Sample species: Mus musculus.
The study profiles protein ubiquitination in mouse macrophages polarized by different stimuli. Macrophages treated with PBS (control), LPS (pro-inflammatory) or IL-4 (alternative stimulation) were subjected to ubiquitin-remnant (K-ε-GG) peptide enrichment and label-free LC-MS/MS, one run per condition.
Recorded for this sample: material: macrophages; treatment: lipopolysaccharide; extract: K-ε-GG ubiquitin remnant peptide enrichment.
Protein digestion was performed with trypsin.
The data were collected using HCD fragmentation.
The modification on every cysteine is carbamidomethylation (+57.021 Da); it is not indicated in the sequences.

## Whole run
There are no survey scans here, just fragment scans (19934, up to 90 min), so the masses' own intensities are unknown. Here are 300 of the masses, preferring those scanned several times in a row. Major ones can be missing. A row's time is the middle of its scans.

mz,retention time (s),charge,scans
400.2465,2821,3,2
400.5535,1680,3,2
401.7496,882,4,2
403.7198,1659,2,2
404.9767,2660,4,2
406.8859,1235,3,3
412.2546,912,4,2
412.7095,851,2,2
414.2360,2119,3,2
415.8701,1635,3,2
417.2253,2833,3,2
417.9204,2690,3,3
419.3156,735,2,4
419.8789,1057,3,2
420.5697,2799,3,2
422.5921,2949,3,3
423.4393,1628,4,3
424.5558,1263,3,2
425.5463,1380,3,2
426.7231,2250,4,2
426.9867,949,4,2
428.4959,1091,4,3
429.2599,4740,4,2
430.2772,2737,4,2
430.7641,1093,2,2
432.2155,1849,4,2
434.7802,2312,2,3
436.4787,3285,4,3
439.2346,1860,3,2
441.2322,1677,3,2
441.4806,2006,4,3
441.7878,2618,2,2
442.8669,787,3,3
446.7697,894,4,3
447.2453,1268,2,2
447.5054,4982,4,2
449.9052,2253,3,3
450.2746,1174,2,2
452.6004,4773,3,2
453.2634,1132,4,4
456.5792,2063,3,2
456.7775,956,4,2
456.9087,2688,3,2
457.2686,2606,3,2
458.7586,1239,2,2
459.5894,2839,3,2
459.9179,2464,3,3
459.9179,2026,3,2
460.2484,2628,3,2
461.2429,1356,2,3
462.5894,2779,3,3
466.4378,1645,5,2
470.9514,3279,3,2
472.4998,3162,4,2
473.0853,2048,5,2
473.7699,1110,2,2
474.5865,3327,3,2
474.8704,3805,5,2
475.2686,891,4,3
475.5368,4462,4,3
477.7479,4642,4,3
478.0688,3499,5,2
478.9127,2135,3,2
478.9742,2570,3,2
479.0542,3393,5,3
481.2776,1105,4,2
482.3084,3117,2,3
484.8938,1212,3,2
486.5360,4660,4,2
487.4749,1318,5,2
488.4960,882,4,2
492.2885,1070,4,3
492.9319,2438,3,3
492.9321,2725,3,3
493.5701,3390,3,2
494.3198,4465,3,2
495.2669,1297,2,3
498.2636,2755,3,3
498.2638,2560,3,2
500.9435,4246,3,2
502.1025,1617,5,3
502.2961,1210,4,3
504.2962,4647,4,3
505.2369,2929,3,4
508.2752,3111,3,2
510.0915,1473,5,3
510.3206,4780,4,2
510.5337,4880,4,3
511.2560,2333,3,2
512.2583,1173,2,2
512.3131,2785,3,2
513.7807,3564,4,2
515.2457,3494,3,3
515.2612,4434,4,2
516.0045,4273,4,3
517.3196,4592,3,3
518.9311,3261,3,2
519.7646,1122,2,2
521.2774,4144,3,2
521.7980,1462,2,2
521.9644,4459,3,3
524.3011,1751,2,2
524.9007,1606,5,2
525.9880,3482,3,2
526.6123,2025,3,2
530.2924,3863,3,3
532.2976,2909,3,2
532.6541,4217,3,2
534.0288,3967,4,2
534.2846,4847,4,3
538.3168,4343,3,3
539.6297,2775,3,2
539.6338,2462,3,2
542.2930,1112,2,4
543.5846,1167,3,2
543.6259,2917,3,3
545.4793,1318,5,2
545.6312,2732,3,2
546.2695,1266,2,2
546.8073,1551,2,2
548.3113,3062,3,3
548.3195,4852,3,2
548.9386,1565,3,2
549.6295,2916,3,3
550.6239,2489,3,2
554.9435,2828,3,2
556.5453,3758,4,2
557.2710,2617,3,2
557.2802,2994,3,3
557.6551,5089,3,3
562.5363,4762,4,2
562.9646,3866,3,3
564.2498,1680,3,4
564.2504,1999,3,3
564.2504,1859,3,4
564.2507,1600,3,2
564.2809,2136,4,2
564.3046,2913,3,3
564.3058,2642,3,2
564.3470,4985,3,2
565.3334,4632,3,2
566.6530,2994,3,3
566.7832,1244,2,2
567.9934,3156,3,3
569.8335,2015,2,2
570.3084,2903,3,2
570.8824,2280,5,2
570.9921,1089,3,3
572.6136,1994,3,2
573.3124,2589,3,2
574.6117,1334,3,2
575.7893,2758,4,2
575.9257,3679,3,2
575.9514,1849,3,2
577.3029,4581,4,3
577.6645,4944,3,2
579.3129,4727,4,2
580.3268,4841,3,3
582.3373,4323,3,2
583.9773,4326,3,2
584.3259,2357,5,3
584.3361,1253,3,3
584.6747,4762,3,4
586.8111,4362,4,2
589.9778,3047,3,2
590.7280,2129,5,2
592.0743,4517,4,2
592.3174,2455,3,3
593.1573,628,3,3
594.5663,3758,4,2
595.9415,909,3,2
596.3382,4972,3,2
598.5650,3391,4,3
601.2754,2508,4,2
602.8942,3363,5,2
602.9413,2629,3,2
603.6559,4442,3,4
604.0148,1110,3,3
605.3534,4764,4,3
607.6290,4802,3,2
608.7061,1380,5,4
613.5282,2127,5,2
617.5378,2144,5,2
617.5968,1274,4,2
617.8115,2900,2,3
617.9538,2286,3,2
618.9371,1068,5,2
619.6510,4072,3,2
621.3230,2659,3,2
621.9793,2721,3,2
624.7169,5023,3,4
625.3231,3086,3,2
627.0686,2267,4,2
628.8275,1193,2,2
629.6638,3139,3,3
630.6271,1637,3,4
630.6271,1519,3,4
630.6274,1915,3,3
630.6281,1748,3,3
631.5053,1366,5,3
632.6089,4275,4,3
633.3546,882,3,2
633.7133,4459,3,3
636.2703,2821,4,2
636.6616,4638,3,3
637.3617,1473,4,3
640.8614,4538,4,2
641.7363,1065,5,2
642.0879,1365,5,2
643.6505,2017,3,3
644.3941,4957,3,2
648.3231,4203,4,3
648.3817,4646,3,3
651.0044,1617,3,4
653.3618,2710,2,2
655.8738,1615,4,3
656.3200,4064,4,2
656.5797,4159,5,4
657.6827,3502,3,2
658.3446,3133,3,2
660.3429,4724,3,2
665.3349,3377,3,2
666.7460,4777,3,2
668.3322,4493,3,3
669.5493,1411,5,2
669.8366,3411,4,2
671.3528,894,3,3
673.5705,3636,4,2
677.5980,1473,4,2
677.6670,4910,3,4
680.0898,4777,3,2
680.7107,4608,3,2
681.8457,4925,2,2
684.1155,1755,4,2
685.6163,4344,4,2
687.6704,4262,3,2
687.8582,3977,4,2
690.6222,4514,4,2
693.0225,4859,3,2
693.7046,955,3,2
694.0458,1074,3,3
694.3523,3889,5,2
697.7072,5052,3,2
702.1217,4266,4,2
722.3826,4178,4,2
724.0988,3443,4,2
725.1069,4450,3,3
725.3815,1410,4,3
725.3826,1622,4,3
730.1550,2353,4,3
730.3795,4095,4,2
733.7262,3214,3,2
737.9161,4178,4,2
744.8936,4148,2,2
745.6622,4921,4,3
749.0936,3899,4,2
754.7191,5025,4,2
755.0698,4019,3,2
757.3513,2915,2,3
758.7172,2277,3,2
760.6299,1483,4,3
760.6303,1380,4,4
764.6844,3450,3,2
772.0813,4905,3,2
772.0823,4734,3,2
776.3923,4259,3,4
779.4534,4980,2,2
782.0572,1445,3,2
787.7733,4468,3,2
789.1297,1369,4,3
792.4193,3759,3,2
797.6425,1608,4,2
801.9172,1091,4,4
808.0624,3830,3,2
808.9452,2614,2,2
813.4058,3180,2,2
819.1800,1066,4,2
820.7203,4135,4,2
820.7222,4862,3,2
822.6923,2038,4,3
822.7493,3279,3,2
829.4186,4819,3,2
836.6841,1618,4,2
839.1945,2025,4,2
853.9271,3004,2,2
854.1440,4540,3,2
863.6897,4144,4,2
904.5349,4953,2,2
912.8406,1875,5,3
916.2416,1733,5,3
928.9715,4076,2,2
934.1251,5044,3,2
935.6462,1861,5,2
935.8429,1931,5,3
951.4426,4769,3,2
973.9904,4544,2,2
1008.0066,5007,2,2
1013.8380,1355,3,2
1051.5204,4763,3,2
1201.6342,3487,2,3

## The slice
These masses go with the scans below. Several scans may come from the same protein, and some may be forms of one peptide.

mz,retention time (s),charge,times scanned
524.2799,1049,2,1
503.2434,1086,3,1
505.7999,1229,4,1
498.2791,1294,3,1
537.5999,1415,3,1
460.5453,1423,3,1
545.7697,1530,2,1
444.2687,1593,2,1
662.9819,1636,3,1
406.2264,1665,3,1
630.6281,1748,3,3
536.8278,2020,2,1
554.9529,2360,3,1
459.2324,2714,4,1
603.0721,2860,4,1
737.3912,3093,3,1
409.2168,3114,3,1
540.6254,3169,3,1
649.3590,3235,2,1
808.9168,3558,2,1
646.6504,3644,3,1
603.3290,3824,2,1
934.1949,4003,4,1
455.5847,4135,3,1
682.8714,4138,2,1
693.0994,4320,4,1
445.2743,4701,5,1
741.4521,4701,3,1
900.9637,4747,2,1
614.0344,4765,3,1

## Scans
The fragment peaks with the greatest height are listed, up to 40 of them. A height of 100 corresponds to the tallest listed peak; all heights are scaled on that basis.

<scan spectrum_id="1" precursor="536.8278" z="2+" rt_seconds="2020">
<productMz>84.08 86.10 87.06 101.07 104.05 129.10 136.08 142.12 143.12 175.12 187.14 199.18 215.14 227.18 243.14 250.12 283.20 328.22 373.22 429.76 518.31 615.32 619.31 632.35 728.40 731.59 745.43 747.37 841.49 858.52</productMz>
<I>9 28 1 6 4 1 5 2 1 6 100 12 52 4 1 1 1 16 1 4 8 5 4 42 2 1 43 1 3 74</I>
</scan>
Potential peptides:
1. TILLNTK[GG]R	firm
Annotation: 175.12 is y1, 518.31 is y3, 632.35 is y4, 745.43 is y5, 373.22 is y5++, 858.52 is y6, 429.76 is y6++, 215.14 is b2, 328.22 is b3, 615.32 is y4-NH3, 728.40 is y5-NH3, 841.49 is y6-NH3, 187.14 is a2, 199.18 is internal IL-CO, 227.18 is internal IL, 86.10 is imm. L/I, 87.06 is imm. N

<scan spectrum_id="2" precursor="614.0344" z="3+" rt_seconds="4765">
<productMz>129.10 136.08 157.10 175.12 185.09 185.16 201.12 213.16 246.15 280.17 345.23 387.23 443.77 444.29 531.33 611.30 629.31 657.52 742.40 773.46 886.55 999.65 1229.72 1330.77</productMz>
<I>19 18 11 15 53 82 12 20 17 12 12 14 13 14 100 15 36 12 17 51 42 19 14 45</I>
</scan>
Potential peptides:
1. VLPSITTEILK[GG]SVVAR	firm
Annotation: 175.12 is y1, 246.15 is y2, 345.23 is y3, 444.29 is y4, 531.33 is y5, 773.46 is y6, 387.23 is y6++, 886.55 is y7, 443.77 is y7++, 1229.72 is y10, 1330.77 is y11, 213.16 is b2, 185.16 is a2, 157.10 is internal PS-CO, 185.09 is internal PS, 201.12 is internal SI, 629.31 is internal PSITTE

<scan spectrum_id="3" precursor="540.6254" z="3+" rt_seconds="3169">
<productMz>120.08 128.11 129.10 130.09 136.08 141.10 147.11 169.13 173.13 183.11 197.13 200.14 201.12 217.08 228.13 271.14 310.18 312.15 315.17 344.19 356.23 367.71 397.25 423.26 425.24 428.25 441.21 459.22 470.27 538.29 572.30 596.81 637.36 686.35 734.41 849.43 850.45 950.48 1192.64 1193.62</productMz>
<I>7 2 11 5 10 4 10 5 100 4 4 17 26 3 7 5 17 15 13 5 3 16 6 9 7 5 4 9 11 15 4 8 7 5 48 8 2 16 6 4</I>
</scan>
Potential peptides:
1. SLNIK[GG]TDPVDIYK	firm
Annotation: 147.11 is y1, 310.18 is y2, 423.26 is y3, 538.29 is y4, 637.36 is y5, 734.41 is y6, 367.71 is y6++, 849.43 is y7, 950.48 is y8, 596.81 is y9++, 201.12 is b2, 315.17 is b3, 428.25 is b4, 129.10 is y1-H2O, 130.09 is y1-NH3, 183.11 is b2-H2O, 173.13 is a2, 169.13 is internal PV-CO, 197.13 is internal PV, 200.14 is internal LN-CO, 217.08 is internal TD, 228.13 is internal LN, 312.15 is internal DPV, 344.19 is internal K[GG]T, 356.23 is internal IK[GG], 425.24 is internal PVDI, 441.21 is internal K[GG]TD-H2O, 459.22 is internal K[GG]TD, 470.27 is internal NIK[GG], 572.30 is internal IK[GG]TD, 136.08 is imm. Y

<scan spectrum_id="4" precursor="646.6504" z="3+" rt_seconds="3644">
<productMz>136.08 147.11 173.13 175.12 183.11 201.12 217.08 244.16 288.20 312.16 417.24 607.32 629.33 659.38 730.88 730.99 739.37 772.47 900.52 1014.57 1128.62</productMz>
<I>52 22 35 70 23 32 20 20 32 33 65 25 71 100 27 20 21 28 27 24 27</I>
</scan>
Potential peptides:
1. LSEMDSFNNQLK[GG]ELR	firm
Annotation: 175.12 is y1, 288.20 is y2, 417.24 is y3, 659.38 is y4, 772.47 is y5, 900.52 is y6, 1014.57 is y7, 1128.62 is y8, 739.37 is y11++, 201.12 is b2, 629.33 is y9-H2O++, 183.11 is b2-H2O, 312.16 is b3-H2O, 173.13 is a2, 217.08 is internal SE

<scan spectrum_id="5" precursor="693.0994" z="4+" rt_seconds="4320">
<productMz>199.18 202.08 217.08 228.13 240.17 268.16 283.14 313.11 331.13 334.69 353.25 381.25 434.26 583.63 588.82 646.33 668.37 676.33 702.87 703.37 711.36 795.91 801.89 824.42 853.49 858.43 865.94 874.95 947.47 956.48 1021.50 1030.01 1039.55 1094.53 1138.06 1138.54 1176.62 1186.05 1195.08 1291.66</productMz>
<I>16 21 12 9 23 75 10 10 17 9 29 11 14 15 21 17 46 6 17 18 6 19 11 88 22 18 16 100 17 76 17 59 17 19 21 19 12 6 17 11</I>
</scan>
Potential peptides:
1. GPLINSEFYTGWLDHWGKPHSTVK	firm
Annotation: 434.26 is y4, 668.37 is y6, 334.69 is y6++, 853.49 is y8, 1039.55 is y9, 1176.62 is y10, 588.82 is y10++, 1291.66 is y11, 646.33 is y11++, 702.87 is y12++, 795.91 is y13++, 824.42 is y14++, 874.95 is y15++, 583.63 is y15+++, 956.48 is y16++, 1030.01 is y17++, 1094.53 is y18++, 1138.06 is y19++, 1195.08 is y20++, 268.16 is b3, 381.25 is b4, 711.36 is b7, 858.43 is b8, 1021.50 is b9, 865.94 is y15-H2O++, 947.47 is y16-H2O++, 1186.05 is y20-H2O++, 240.17 is a3, 353.25 is a4, 202.08 is internal NS, 217.08 is internal SE, 228.13 is internal IN, 313.11 is internal NSE-H2O, 331.13 is internal NSE, 703.37 is y12++ isotope

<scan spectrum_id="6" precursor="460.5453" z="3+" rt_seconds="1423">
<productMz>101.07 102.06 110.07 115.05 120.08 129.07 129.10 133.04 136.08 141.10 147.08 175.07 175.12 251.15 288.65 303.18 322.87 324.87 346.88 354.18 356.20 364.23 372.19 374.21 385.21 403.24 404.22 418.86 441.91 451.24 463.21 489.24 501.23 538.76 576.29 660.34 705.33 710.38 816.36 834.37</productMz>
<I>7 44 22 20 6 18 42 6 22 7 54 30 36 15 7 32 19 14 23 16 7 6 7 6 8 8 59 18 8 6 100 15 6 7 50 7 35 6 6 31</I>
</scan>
Potential peptides:
1. SSEK[GG]EELCQR	firm
Annotation: 175.12 is y1, 303.18 is y2, 463.21 is y3, 576.29 is y4, 288.65 is y4++, 705.33 is y5, 834.37 is y6, 538.76 is y7++, 175.07 is b2, 816.36 is y6-H2O, 147.08 is a2, 354.18 is internal EK[GG]-H2O, 372.19 is internal EK[GG], 501.23 is internal EK[GG]E, 101.07 is imm. Q, 102.06 is imm. E, 133.04 is imm. C(cam)

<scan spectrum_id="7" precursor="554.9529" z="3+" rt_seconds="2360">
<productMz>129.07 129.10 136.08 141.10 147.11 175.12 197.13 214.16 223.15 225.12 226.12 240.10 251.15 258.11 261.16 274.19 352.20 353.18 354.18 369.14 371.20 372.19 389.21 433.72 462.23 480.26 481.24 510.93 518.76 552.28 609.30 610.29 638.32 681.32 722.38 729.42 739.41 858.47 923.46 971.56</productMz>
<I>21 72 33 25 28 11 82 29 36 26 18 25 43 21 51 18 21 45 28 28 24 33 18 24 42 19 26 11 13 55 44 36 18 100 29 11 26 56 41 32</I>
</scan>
Potential peptides:
1. QLQQELK[GG]EYQNK	firm
Annotation: 147.11 is y1, 261.16 is y2, 389.21 is y3, 552.28 is y4, 681.32 is y5, 923.46 is y6, 462.23 is y6++, 129.10 is y1-H2O, 371.20 is y3-H2O, 372.19 is y3-NH3, 638.32 is y9-H2O++, 225.12 is b2-NH3, 352.20 is b3-H2O, 353.18 is b3-NH3, 480.26 is b4-H2O, 481.24 is b4-NH3, 609.30 is b5-H2O, 610.29 is b5-NH3, 722.38 is b6-H2O, 214.16 is a2, 240.10 is internal QE-H2O, 258.11 is internal QE, 136.08 is imm. Y

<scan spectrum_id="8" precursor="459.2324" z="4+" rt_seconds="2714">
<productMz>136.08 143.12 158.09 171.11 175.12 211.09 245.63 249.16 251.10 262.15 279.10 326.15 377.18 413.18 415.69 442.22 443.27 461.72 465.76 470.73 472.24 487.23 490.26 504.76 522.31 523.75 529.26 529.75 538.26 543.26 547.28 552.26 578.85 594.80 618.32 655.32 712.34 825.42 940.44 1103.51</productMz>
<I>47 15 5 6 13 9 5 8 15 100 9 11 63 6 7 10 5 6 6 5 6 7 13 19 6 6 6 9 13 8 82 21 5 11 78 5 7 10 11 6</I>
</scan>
Potential peptides:
1. STHSGK[GG]IDYIAGLDSR	firm
Annotation: 175.12 is y1, 262.15 is y2, 377.18 is y3, 490.26 is y4, 245.63 is y4++, 547.28 is y5, 618.32 is y6, 326.15 is b3, 413.18 is b4, 712.34 is b6, 825.42 is b7, 940.44 is b8, 470.73 is b8++, 1103.51 is b9, 552.26 is b9++, 158.09 is y1-NH3, 461.72 is b8-H2O++, 543.26 is b9-H2O++, 143.12 is internal GL-CO, 171.11 is internal GL, 251.10 is internal DY-CO, 279.10 is internal DY, 136.08 is imm. Y

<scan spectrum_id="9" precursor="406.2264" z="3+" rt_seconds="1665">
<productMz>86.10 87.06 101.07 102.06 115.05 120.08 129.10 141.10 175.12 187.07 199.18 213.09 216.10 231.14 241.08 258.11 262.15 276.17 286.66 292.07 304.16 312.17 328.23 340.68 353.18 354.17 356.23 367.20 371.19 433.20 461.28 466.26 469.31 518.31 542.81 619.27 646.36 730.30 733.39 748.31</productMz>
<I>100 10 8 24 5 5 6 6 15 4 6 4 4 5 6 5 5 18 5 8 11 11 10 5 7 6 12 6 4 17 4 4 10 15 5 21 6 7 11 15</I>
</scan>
Potential peptides:
1. QELLSQK[GG]TR	firm
Annotation: 175.12 is y1, 276.17 is y2, 518.31 is y3, 646.36 is y4, 733.39 is y5, 367.20 is y5++, 258.11 is b2, 371.19 is b3, 241.08 is b2-NH3, 353.18 is b3-H2O, 354.17 is b3-NH3, 466.26 is b4-H2O, 101.07 is a1, 216.10 is internal SQ, 86.10 is imm. L/I, 102.06 is imm. E

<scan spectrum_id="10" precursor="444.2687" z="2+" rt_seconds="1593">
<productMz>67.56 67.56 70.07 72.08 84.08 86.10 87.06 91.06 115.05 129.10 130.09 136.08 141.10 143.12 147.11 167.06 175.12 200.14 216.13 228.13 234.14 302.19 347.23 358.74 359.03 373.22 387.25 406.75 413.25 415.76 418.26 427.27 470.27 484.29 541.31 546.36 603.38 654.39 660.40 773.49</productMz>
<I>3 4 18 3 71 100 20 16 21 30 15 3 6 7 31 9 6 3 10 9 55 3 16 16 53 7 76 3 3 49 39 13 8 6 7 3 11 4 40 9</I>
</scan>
Potential peptides:
1. GGLK[GG]ALSK	firm
Annotation: 147.11 is y1, 234.14 is y2, 347.23 is y3, 418.26 is y4, 660.40 is y5, 773.49 is y6, 387.25 is y6++, 415.76 is y7++, 115.05 is b2, 228.13 is b3, 470.27 is b4, 541.31 is b5, 654.39 is b6, 129.10 is y1-H2O, 130.09 is y1-NH3, 216.13 is y2-H2O, 87.06 is a2, 200.14 is a3, 413.25 is internal GLK[GG], 427.27 is internal LK[GG]A, 484.29 is internal GLK[GG]A, 84.08 is imm. K-NH3, 86.10 is imm. L/I

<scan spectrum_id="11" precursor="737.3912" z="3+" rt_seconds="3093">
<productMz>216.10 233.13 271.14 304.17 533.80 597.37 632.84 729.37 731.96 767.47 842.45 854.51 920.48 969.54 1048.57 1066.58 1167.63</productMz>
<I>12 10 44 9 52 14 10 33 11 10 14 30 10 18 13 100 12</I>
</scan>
Potential peptides:
1. IK[GG]NMQLSNTPDSGISLLHK	good
Annotation: 597.37 is y5, 767.47 is y7, 854.51 is y8, 969.54 is y9, 1066.58 is y10, 533.80 is y10++, 1167.63 is y11, 729.37 is b5, 842.45 is b6, 1048.57 is y10-H2O, 216.10 is internal NT

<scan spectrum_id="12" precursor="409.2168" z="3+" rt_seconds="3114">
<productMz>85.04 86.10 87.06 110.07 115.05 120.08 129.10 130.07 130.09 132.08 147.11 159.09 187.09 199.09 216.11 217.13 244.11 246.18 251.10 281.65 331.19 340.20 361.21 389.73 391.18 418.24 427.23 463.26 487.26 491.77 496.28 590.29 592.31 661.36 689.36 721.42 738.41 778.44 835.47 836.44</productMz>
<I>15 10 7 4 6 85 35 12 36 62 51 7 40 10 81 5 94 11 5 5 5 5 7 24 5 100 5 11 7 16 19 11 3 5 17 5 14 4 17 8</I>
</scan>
Potential peptides:
1. GWFPK[GG]SYVK	firm
Annotation: 147.11 is y1, 246.18 is y2, 496.28 is y4, 738.41 is y5, 835.47 is y6, 418.24 is y6++, 491.77 is y7++, 244.11 is b2, 391.18 is b3, 129.10 is y1-H2O, 130.09 is y1-NH3, 216.11 is a2, 251.10 is internal SY, 340.20 is internal PK[GG], 427.23 is internal PK[GG]S, 487.26 is internal FPK[GG], 590.29 is internal PK[GG]SY, 592.31 is internal K[GG]SYV, 689.36 is internal PK[GG]SYV, 120.08 is imm. F, 159.09 is imm. W

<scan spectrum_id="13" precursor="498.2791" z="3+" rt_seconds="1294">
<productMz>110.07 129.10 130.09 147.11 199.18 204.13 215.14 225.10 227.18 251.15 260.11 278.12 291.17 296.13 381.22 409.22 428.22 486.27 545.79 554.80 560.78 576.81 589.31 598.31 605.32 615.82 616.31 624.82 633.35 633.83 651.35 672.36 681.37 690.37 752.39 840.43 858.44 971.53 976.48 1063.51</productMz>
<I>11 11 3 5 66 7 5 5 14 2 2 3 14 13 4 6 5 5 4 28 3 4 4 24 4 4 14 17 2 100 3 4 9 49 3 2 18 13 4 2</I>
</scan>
Potential peptides:
1. LLASHLK[GG]STHSGK	firm
Annotation: 147.11 is y1, 204.13 is y2, 291.17 is y3, 428.22 is y4, 616.31 is y6, 858.44 is y7, 971.53 is y8, 486.27 is y8++, 554.80 is y9++, 598.31 is y10++, 633.83 is y11++, 690.37 is y12++, 227.18 is b2, 129.10 is y1-H2O, 130.09 is y1-NH3, 840.43 is y7-H2O, 545.79 is y9-H2O++, 589.31 is y10-H2O++, 624.82 is y11-H2O++, 681.37 is y12-H2O++, 199.18 is a2, 225.10 is internal SH, 251.15 is internal HL, 278.12 is internal ASH-H2O, 296.13 is internal ASH, 409.22 is internal LASH, 110.07 is imm. H

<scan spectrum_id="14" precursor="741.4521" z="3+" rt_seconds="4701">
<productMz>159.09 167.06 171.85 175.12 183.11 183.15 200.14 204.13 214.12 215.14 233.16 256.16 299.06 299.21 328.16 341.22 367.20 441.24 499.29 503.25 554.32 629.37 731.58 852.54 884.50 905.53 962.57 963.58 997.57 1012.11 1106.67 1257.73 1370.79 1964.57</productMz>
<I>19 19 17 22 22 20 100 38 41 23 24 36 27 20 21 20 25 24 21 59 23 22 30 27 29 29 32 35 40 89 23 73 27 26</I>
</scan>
Potential peptides:
1. AKVNVNLLIFLLNKKFYGK	good
Annotation: 204.13 is y2, 367.20 is y3, 884.50 is y7, 997.57 is y8, 499.29 is y8++, 1257.73 is y10, 629.37 is y10++, 1370.79 is y11, 962.57 is y16++, 1012.11 is y17++, 200.14 is b2, 299.21 is b3, 852.54 is b8, 183.11 is b2-NH3, 214.12 is internal VN, 328.16 is internal NVN, 341.22 is internal NLL, 441.24 is internal NVNL

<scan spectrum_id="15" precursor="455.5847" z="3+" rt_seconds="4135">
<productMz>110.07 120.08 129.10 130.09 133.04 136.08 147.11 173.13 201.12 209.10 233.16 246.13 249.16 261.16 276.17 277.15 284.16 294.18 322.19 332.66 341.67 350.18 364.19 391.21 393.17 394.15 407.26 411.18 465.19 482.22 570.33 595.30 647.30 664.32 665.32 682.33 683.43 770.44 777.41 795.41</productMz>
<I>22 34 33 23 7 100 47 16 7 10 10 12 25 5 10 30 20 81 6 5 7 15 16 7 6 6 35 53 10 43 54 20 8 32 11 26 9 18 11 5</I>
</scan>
Potential peptides:
1. CIHALSLYLFK	firm
Annotation: 147.11 is y1, 294.18 is y2, 407.26 is y3, 570.33 is y4, 770.44 is y6, 411.18 is b3, 482.22 is b4, 595.30 is b5, 682.33 is b6, 341.67 is b6++, 795.41 is b7, 129.10 is y1-H2O, 130.09 is y1-NH3, 276.17 is y2-H2O, 277.15 is y2-NH3, 393.17 is b3-H2O, 664.32 is b6-H2O, 332.66 is b6-H2O++, 777.41 is b7-H2O, 133.04 is a1, 246.13 is a2, 173.13 is internal LS-CO, 201.12 is internal LS, 209.10 is internal HA, 233.16 is internal LF-CO, 261.16 is internal LF, 322.19 is internal IHA, 364.19 is internal SLY, 110.07 is imm. H, 120.08 is imm. F, 136.08 is imm. Y

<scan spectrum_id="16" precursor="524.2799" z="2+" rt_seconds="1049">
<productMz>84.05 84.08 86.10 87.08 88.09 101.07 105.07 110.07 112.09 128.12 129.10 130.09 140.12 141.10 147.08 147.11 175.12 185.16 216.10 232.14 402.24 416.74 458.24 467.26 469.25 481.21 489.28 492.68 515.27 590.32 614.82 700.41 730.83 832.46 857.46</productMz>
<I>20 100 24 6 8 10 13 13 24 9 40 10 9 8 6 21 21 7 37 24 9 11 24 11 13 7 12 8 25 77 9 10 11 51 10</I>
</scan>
Potential peptides:
1. SQK[GG]TSGIGR	firm
Annotation: 175.12 is y1, 232.14 is y2, 402.24 is y4, 489.28 is y5, 590.32 is y6, 832.46 is y7, 416.74 is y7++, 216.10 is b2, 458.24 is b3, 515.27 is parent-H2O++, 84.05 is imm. Q-NH3, 86.10 is imm. L/I, 101.07 is imm. Q, 112.09 is imm. R-NH3

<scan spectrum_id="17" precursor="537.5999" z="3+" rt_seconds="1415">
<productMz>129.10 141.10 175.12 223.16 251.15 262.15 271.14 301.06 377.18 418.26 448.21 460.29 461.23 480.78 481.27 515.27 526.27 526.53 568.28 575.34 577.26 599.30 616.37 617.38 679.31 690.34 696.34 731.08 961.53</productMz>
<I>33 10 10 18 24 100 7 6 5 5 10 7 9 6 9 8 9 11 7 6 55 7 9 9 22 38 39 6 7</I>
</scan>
Potential peptides:
1. HLEGGGQK[GG]IEADSR	firm
Annotation: 175.12 is y1, 262.15 is y2, 377.18 is y3, 448.21 is y4, 577.26 is y5, 690.34 is y6, 251.15 is b2, 679.31 is b7, 461.23 is b8++, 223.16 is a2

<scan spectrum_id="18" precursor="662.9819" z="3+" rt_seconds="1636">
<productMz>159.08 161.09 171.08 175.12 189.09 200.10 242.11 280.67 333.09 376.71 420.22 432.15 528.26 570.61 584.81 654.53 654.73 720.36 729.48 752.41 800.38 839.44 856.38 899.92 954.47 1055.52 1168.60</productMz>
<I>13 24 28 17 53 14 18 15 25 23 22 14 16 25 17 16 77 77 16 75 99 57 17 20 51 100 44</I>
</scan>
Potential peptides:
1. TSAQCGDVITDSPTHK[GG]R	firm
Annotation: 175.12 is y1, 752.41 is y5, 376.71 is y5++, 839.44 is y6, 420.22 is y6++, 954.47 is y7, 1055.52 is y8, 528.26 is y8++, 1168.60 is y9, 584.81 is y9++, 720.36 is y12++, 800.38 is y13++, 899.92 is y15++, 189.09 is b2, 171.08 is b2-H2O, 242.11 is b3-H2O, 161.09 is a2, 159.08 is internal SA, 200.10 is internal AQ, 333.09 is internal CGD, 432.15 is internal CGDV

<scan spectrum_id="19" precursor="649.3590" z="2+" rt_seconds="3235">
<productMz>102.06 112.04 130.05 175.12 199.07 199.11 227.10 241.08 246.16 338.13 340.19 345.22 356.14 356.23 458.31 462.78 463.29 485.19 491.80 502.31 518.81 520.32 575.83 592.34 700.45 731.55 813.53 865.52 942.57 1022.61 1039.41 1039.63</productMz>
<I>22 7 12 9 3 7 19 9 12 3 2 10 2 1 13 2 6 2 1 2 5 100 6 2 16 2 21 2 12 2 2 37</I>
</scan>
Potential peptides:
1. [Acetyl]-SEPELK[GG]LVAR	firm
Annotation: 175.12 is y1, 246.16 is y2, 345.22 is y3, 458.31 is y4, 700.45 is y5, 813.53 is y6, 942.57 is y7, 1039.63 is y8, 520.32 is y8++, 130.05 is b1, 356.14 is b3, 485.19 is b4, 462.78 is y7-H2O++, 1022.61 is y8-NH3, 575.83 is y9-H2O++, 241.08 is b2-H2O, 338.13 is b3-H2O, 102.06 is a1, 199.11 is internal EP-CO, 227.10 is internal EP, 340.19 is internal PEL, 356.23 is internal LK[GG]

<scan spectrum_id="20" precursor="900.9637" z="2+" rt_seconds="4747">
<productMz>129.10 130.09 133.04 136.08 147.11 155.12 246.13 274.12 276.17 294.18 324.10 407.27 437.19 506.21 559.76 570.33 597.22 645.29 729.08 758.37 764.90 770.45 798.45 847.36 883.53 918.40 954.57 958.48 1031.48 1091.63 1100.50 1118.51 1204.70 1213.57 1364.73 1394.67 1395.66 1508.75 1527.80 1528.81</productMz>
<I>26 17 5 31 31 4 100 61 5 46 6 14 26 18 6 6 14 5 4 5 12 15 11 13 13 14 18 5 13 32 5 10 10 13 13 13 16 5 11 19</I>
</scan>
Against scan 15, the neutral mass is about 436.18 Da heavier. The peaks in common include that scan's y1, y2, y3, y4 and y6. Moved by the same mass, divided by the ion's charge: that scan's b3 to 847.36 (b6 here), b4 to 918.40 (b7 here), b5 to 1031.48 (b8 here), b6 to 1118.51 (b9 here), b6++ to 559.76 (b9++ here).
Potential peptides:
1. CIYCIHALSLYLFK	firm
Annotation: 147.11 is y1, 294.18 is y2, 407.27 is y3, 570.33 is y4, 770.45 is y6, 883.53 is y7, 954.57 is y8, 1091.63 is y9, 1204.70 is y10, 1364.73 is y11, 1527.80 is y12, 274.12 is b2, 437.19 is b3, 597.22 is b4, 847.36 is b6, 918.40 is b7, 1031.48 is b8, 1118.51 is b9, 559.76 is b9++, 1394.67 is b11, 129.10 is y1-H2O, 130.09 is y1-NH3, 276.17 is y2-H2O, 1100.50 is b9-H2O, 1213.57 is b10-H2O, 133.04 is a1, 246.13 is a2, 324.10 is internal YC, 136.08 is imm. Y, 1528.81 is y12 isotope

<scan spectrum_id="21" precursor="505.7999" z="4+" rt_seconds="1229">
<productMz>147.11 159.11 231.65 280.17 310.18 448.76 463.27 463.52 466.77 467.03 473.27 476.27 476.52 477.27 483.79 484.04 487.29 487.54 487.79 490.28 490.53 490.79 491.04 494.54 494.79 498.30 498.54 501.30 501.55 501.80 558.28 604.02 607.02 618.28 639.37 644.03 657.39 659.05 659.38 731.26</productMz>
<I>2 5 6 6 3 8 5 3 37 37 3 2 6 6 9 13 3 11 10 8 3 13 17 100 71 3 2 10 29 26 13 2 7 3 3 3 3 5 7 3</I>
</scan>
Potential peptides: none found

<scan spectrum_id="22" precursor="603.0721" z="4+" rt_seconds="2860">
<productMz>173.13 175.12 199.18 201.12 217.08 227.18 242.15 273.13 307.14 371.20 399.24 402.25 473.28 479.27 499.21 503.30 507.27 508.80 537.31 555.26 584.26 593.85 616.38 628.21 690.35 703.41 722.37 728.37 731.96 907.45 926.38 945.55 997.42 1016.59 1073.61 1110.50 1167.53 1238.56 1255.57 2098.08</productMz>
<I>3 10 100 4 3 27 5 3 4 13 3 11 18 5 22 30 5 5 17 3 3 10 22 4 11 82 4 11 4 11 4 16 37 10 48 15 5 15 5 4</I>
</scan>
Potential peptides:
1. LIAGIQHSCQDIGAK[GG]SLTQVR	firm
Annotation: 175.12 is y1, 402.25 is y3, 503.30 is y4, 616.38 is y5, 703.41 is y6, 945.55 is y7, 473.28 is y7++, 1016.59 is y8, 508.80 is y8++, 1073.61 is y9, 537.31 is y9++, 593.85 is y10++, 907.45 is y15++, 728.37 is y19+++, 227.18 is b2, 199.18 is a2, 173.13 is internal SL-CO, 201.12 is internal SL, 242.15 is internal IQ, 371.20 is internal GAK[GG]

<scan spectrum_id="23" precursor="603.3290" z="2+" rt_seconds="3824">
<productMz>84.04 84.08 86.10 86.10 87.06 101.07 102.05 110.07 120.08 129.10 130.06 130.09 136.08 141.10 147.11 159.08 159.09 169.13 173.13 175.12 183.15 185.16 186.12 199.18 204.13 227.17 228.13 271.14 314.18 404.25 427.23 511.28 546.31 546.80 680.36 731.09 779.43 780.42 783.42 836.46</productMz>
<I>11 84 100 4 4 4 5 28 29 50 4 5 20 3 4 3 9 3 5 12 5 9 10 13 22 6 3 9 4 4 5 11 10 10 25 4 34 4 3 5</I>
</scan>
Potential peptides:
1. [Acetyl]-AAK[GG]VFESIGK	firm
Annotation: 147.11 is y1, 204.13 is y2, 404.25 is y4, 680.36 is y6, 779.43 is y7, 511.28 is y8++, 546.80 is y9++, 427.23 is b3, 129.10 is y1-H2O, 130.09 is y1-NH3, 186.12 is y2-H2O, 314.18 is internal AK[GG], 84.04 is imm. E-H2O, 84.08 is imm. K-NH3, 86.10 is imm. L/I, 102.05 is imm. E, 120.08 is imm. F

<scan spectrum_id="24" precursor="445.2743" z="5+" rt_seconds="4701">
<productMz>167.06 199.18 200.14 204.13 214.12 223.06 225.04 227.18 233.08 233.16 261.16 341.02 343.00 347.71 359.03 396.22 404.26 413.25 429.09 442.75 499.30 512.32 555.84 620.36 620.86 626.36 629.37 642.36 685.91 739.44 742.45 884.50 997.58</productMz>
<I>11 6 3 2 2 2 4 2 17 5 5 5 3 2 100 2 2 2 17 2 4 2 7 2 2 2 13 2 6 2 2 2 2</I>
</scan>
Same neutral mass as scan 14, in a different charge state and at about the same time. Shared peaks include that scan's b2, y2, y7, y8, y8++ and y10++.
Potential peptides:
1. AKVNVNLLIFLLNKKFYGK	firm
Annotation: 204.13 is y2, 642.36 is y5, 884.50 is y7, 442.75 is y7++, 997.58 is y8, 499.30 is y8++, 555.84 is y9++, 629.37 is y10++, 685.91 is y11++, 742.45 is y12++, 200.14 is b2, 413.25 is b4, 512.32 is b5, 626.36 is b6, 739.44 is b7, 620.86 is y10-NH3++, 396.22 is b4-NH3

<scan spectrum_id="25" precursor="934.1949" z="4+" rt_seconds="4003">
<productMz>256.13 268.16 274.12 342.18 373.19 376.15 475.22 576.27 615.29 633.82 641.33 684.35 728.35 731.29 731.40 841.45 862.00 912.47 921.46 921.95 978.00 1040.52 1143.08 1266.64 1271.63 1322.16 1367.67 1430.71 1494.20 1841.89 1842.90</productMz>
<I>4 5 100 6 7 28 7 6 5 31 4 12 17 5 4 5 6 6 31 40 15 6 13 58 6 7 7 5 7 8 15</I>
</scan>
Potential peptides:
1. SWVNQMESQTGEASK[GG]LPYDVTPEQALSHEEVK selected as M+2	good
Annotation: 641.33 is y5, 728.35 is y6, 841.45 is y7, 912.47 is y8, 1040.52 is y9, 1266.64 is y11, 633.82 is y11++, 1367.67 is y12, 684.35 is y12++, 1841.89 is y16, 921.46 is y16++, 978.00 is y17++, 274.12 is b2, 373.19 is b3, 615.29 is b5, 1494.20 is b26-NH3++, 342.18 is internal VNQ, 376.15 is internal PYD, 475.22 is internal PYDV, 576.27 is internal PYDVT, 921.95 is y16++ isotope, 1842.90 is y16 isotope

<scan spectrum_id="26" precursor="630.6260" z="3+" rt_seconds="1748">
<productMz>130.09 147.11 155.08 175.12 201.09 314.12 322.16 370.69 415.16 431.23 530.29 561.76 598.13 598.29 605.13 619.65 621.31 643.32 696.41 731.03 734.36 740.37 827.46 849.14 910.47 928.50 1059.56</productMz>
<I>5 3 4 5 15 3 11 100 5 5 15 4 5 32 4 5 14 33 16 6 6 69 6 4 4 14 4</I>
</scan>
Potential peptides: no reliable match

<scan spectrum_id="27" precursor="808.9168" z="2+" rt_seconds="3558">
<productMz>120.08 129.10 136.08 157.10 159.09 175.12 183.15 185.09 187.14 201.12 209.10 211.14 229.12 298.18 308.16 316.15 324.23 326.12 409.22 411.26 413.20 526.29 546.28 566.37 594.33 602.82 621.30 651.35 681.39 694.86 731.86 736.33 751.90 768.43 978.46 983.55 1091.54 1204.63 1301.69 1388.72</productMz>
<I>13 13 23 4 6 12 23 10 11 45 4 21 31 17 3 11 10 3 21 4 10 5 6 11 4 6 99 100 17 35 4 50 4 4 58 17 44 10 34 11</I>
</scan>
Potential peptides:
1. DISPLLK[GG]DPDSFR	firm
Annotation: 175.12 is y1, 409.22 is y3, 621.30 is y5, 736.33 is y6, 978.46 is y7, 1091.54 is y8, 546.28 is y8++, 1204.63 is y9, 602.82 is y9++, 1301.69 is y10, 651.35 is y10++, 1388.72 is y11, 694.86 is y11++, 229.12 is b2, 316.15 is b3, 413.20 is b4, 526.29 is b5, 201.12 is a2, 157.10 is internal SP-CO, 183.15 is internal PL-CO, 185.09 is internal SP, 211.14 is internal PL, 298.18 is internal ISP, 324.23 is internal PLL, 411.26 is internal ISPL, 566.37 is internal PLLK[GG], 681.39 is internal PLLK[GG]D, 120.08 is imm. F

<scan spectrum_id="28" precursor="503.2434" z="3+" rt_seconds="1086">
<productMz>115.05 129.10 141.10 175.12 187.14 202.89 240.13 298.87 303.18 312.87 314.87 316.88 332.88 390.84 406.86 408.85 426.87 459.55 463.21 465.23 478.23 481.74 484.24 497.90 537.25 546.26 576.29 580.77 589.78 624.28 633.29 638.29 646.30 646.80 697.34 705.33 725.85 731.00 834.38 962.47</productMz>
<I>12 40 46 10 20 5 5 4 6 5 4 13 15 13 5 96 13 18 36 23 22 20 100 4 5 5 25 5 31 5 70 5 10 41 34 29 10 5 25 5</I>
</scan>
Compared with scan 6, this peptide measures about 128.09 Da heavier. The peaks in common include that scan's y1, y2, y3, y4, y5 and y6.
Potential peptides:
1. K[GG]SSEKEELCQR	firm
Annotation: 175.12 is y1, 303.18 is y2, 463.21 is y3, 576.29 is y4, 705.33 is y5, 834.38 is y6, 962.47 is y7, 481.74 is y7++, 589.78 is y9++, 633.29 is y10++, 537.25 is y8-H2O++, 580.77 is y9-H2O++, 624.28 is y10-H2O++

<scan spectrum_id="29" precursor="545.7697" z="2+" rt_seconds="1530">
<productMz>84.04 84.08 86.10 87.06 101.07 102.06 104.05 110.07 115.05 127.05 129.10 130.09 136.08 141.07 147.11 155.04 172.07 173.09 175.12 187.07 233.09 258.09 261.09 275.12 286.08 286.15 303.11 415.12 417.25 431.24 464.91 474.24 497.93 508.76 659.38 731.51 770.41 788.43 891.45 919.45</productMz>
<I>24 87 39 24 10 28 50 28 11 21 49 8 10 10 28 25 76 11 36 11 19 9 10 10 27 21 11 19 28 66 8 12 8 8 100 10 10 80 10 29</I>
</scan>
Potential peptides:
1. GNMELEK[GG]R	firm
Annotation: 175.12 is y1, 417.25 is y2, 659.38 is y4, 788.43 is y5, 172.07 is b2, 303.11 is b3, 770.41 is y5-H2O, 155.04 is b2-NH3, 286.08 is b3-NH3, 415.12 is b4-NH3, 275.12 is a3, 233.09 is internal ME-CO, 261.09 is internal ME, 84.04 is imm. E-H2O, 86.10 is imm. L/I, 87.06 is imm. N, 102.06 is imm. E, 104.05 is imm. M

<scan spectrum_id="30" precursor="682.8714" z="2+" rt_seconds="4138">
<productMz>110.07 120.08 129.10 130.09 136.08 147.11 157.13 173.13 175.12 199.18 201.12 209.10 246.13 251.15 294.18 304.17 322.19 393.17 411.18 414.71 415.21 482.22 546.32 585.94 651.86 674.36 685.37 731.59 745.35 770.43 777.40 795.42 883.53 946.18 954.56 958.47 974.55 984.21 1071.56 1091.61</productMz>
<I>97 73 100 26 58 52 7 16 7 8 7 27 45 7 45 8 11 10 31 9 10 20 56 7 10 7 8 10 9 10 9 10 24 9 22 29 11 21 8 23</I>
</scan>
The same neutral mass as scan 15, in a different charge state and at about the same time. Shared peaks include that scan's b3, b4, b7, y1, y2 and y6.
Potential peptides:
1. CIHALSLYLFK	firm
Annotation: 147.11 is y1, 294.18 is y2, 770.43 is y6, 883.53 is y7, 954.56 is y8, 1091.61 is y9, 546.32 is y9++, 411.18 is b3, 482.22 is b4, 795.42 is b7, 958.47 is b8, 1071.56 is b9, 129.10 is y1-H2O, 130.09 is y1-NH3, 393.17 is b3-H2O, 777.40 is b7-H2O, 246.13 is a2, 674.36 is parent-NH3++, 173.13 is internal LS-CO, 201.12 is internal LS, 209.10 is internal HA, 322.19 is internal IHA, 110.07 is imm. H, 120.08 is imm. F, 136.08 is imm. Y

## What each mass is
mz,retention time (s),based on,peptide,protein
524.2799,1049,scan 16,SQK[GG]TSGIGR,Itsn2
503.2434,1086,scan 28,K[GG]SSEKEELCQR,Itsn2
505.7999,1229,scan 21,unassigned,-
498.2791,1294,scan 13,LLASHLK[GG]STHSGK,Aprt
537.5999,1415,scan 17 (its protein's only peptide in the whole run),HLEGGGQK[GG]IEADSR,Gbf1 (rests on one peptide)
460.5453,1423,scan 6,SSEK[GG]EELCQR,Itsn2
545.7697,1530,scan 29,GNMELEK[GG]R,Itsn2
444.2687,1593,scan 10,GGLK[GG]ALSK,Iqgap1
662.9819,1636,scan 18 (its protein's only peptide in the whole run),TSAQCGDVITDSPTHK[GG]R,Hapstr1 (rests on one peptide)
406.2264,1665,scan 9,QELLSQK[GG]TR,Itsn2
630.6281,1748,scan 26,unassigned,-
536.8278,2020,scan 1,TILLNTK[GG]R,Iqgap1
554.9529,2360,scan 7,QLQQELK[GG]EYQNK,Itsn2
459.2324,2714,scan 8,STHSGK[GG]IDYIAGLDSR,Aprt
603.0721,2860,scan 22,LIAGIQHSCQDIGAK[GG]SLTQVR,Impdh2
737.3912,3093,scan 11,IK[GG]NMQLSNTPDSGISLLHK,Itsn2
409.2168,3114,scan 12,GWFPK[GG]SYVK,Itsn2 (or a close relative)
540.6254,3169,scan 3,SLNIK[GG]TDPVDIYK,Iqgap1
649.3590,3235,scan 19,[Acetyl]-SEPELK[GG]LVAR,Aprt
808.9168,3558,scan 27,DISPLLK[GG]DPDSFR,Aprt
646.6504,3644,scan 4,LSEMDSFNNQLK[GG]ELR,Itsn2
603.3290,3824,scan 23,[Acetyl]-AAK[GG]VFESIGK,Phb1
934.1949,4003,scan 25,SWVNQMESQTGEASK[GG]LPYDVTPEQALSHEEVK selected as M+2,Iqgap1
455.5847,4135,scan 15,CIHALSLYLFK,Iqgap1 (or a close relative)
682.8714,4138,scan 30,CIHALSLYLFK,Iqgap1 (or a close relative)
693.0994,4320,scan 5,GPLINSEFYTGWLDHWGKPHSTVK,Glb1
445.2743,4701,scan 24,AKVNVNLLIFLLNKKFYGK,Iqgap1
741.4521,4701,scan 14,AKVNVNLLIFLLNKKFYGK,Iqgap1
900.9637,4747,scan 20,CIYCIHALSLYLFK,Iqgap1
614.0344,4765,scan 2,VLPSITTEILK[GG]SVVAR,Phb1

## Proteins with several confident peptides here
- Scans 1, 3, 10, 14, 15, 20, 24, 25 and 30: 7 peptides of Ras GTPase-activating-like protein IQGAP1 (Iqgap1, Q9JKF1). These scans cover residues 148-161, 956-963, 1084-1128, 1383-1390 and 1639-1657 of its 1657 residues. 1 of the peptides could also come from a close relative.
- Scans 2 and 23: 2 peptides of Prohibitin 1 (Phb1, P67778). These scans cover residues 2-11 and 118-133 of its 272 residues.
- Scans 4, 6, 7, 9, 11, 12, 16, 28 and 29: 9 peptides of Intersectin-2 (Itsn2, Q9Z0R6). These scans cover residues 375-382, 469-477, 540-551, 566-595, 611-625, 898-906 and 1524-1532 of its 1659 residues. 1 of the peptides could also come from a close relative.
- Scans 8, 13, 19 and 27: 4 peptides of Adenine phosphoribosyltransferase (Aprt, P08030). These scans cover residues 2-11, 28-40 and 45-67 of its 180 residues.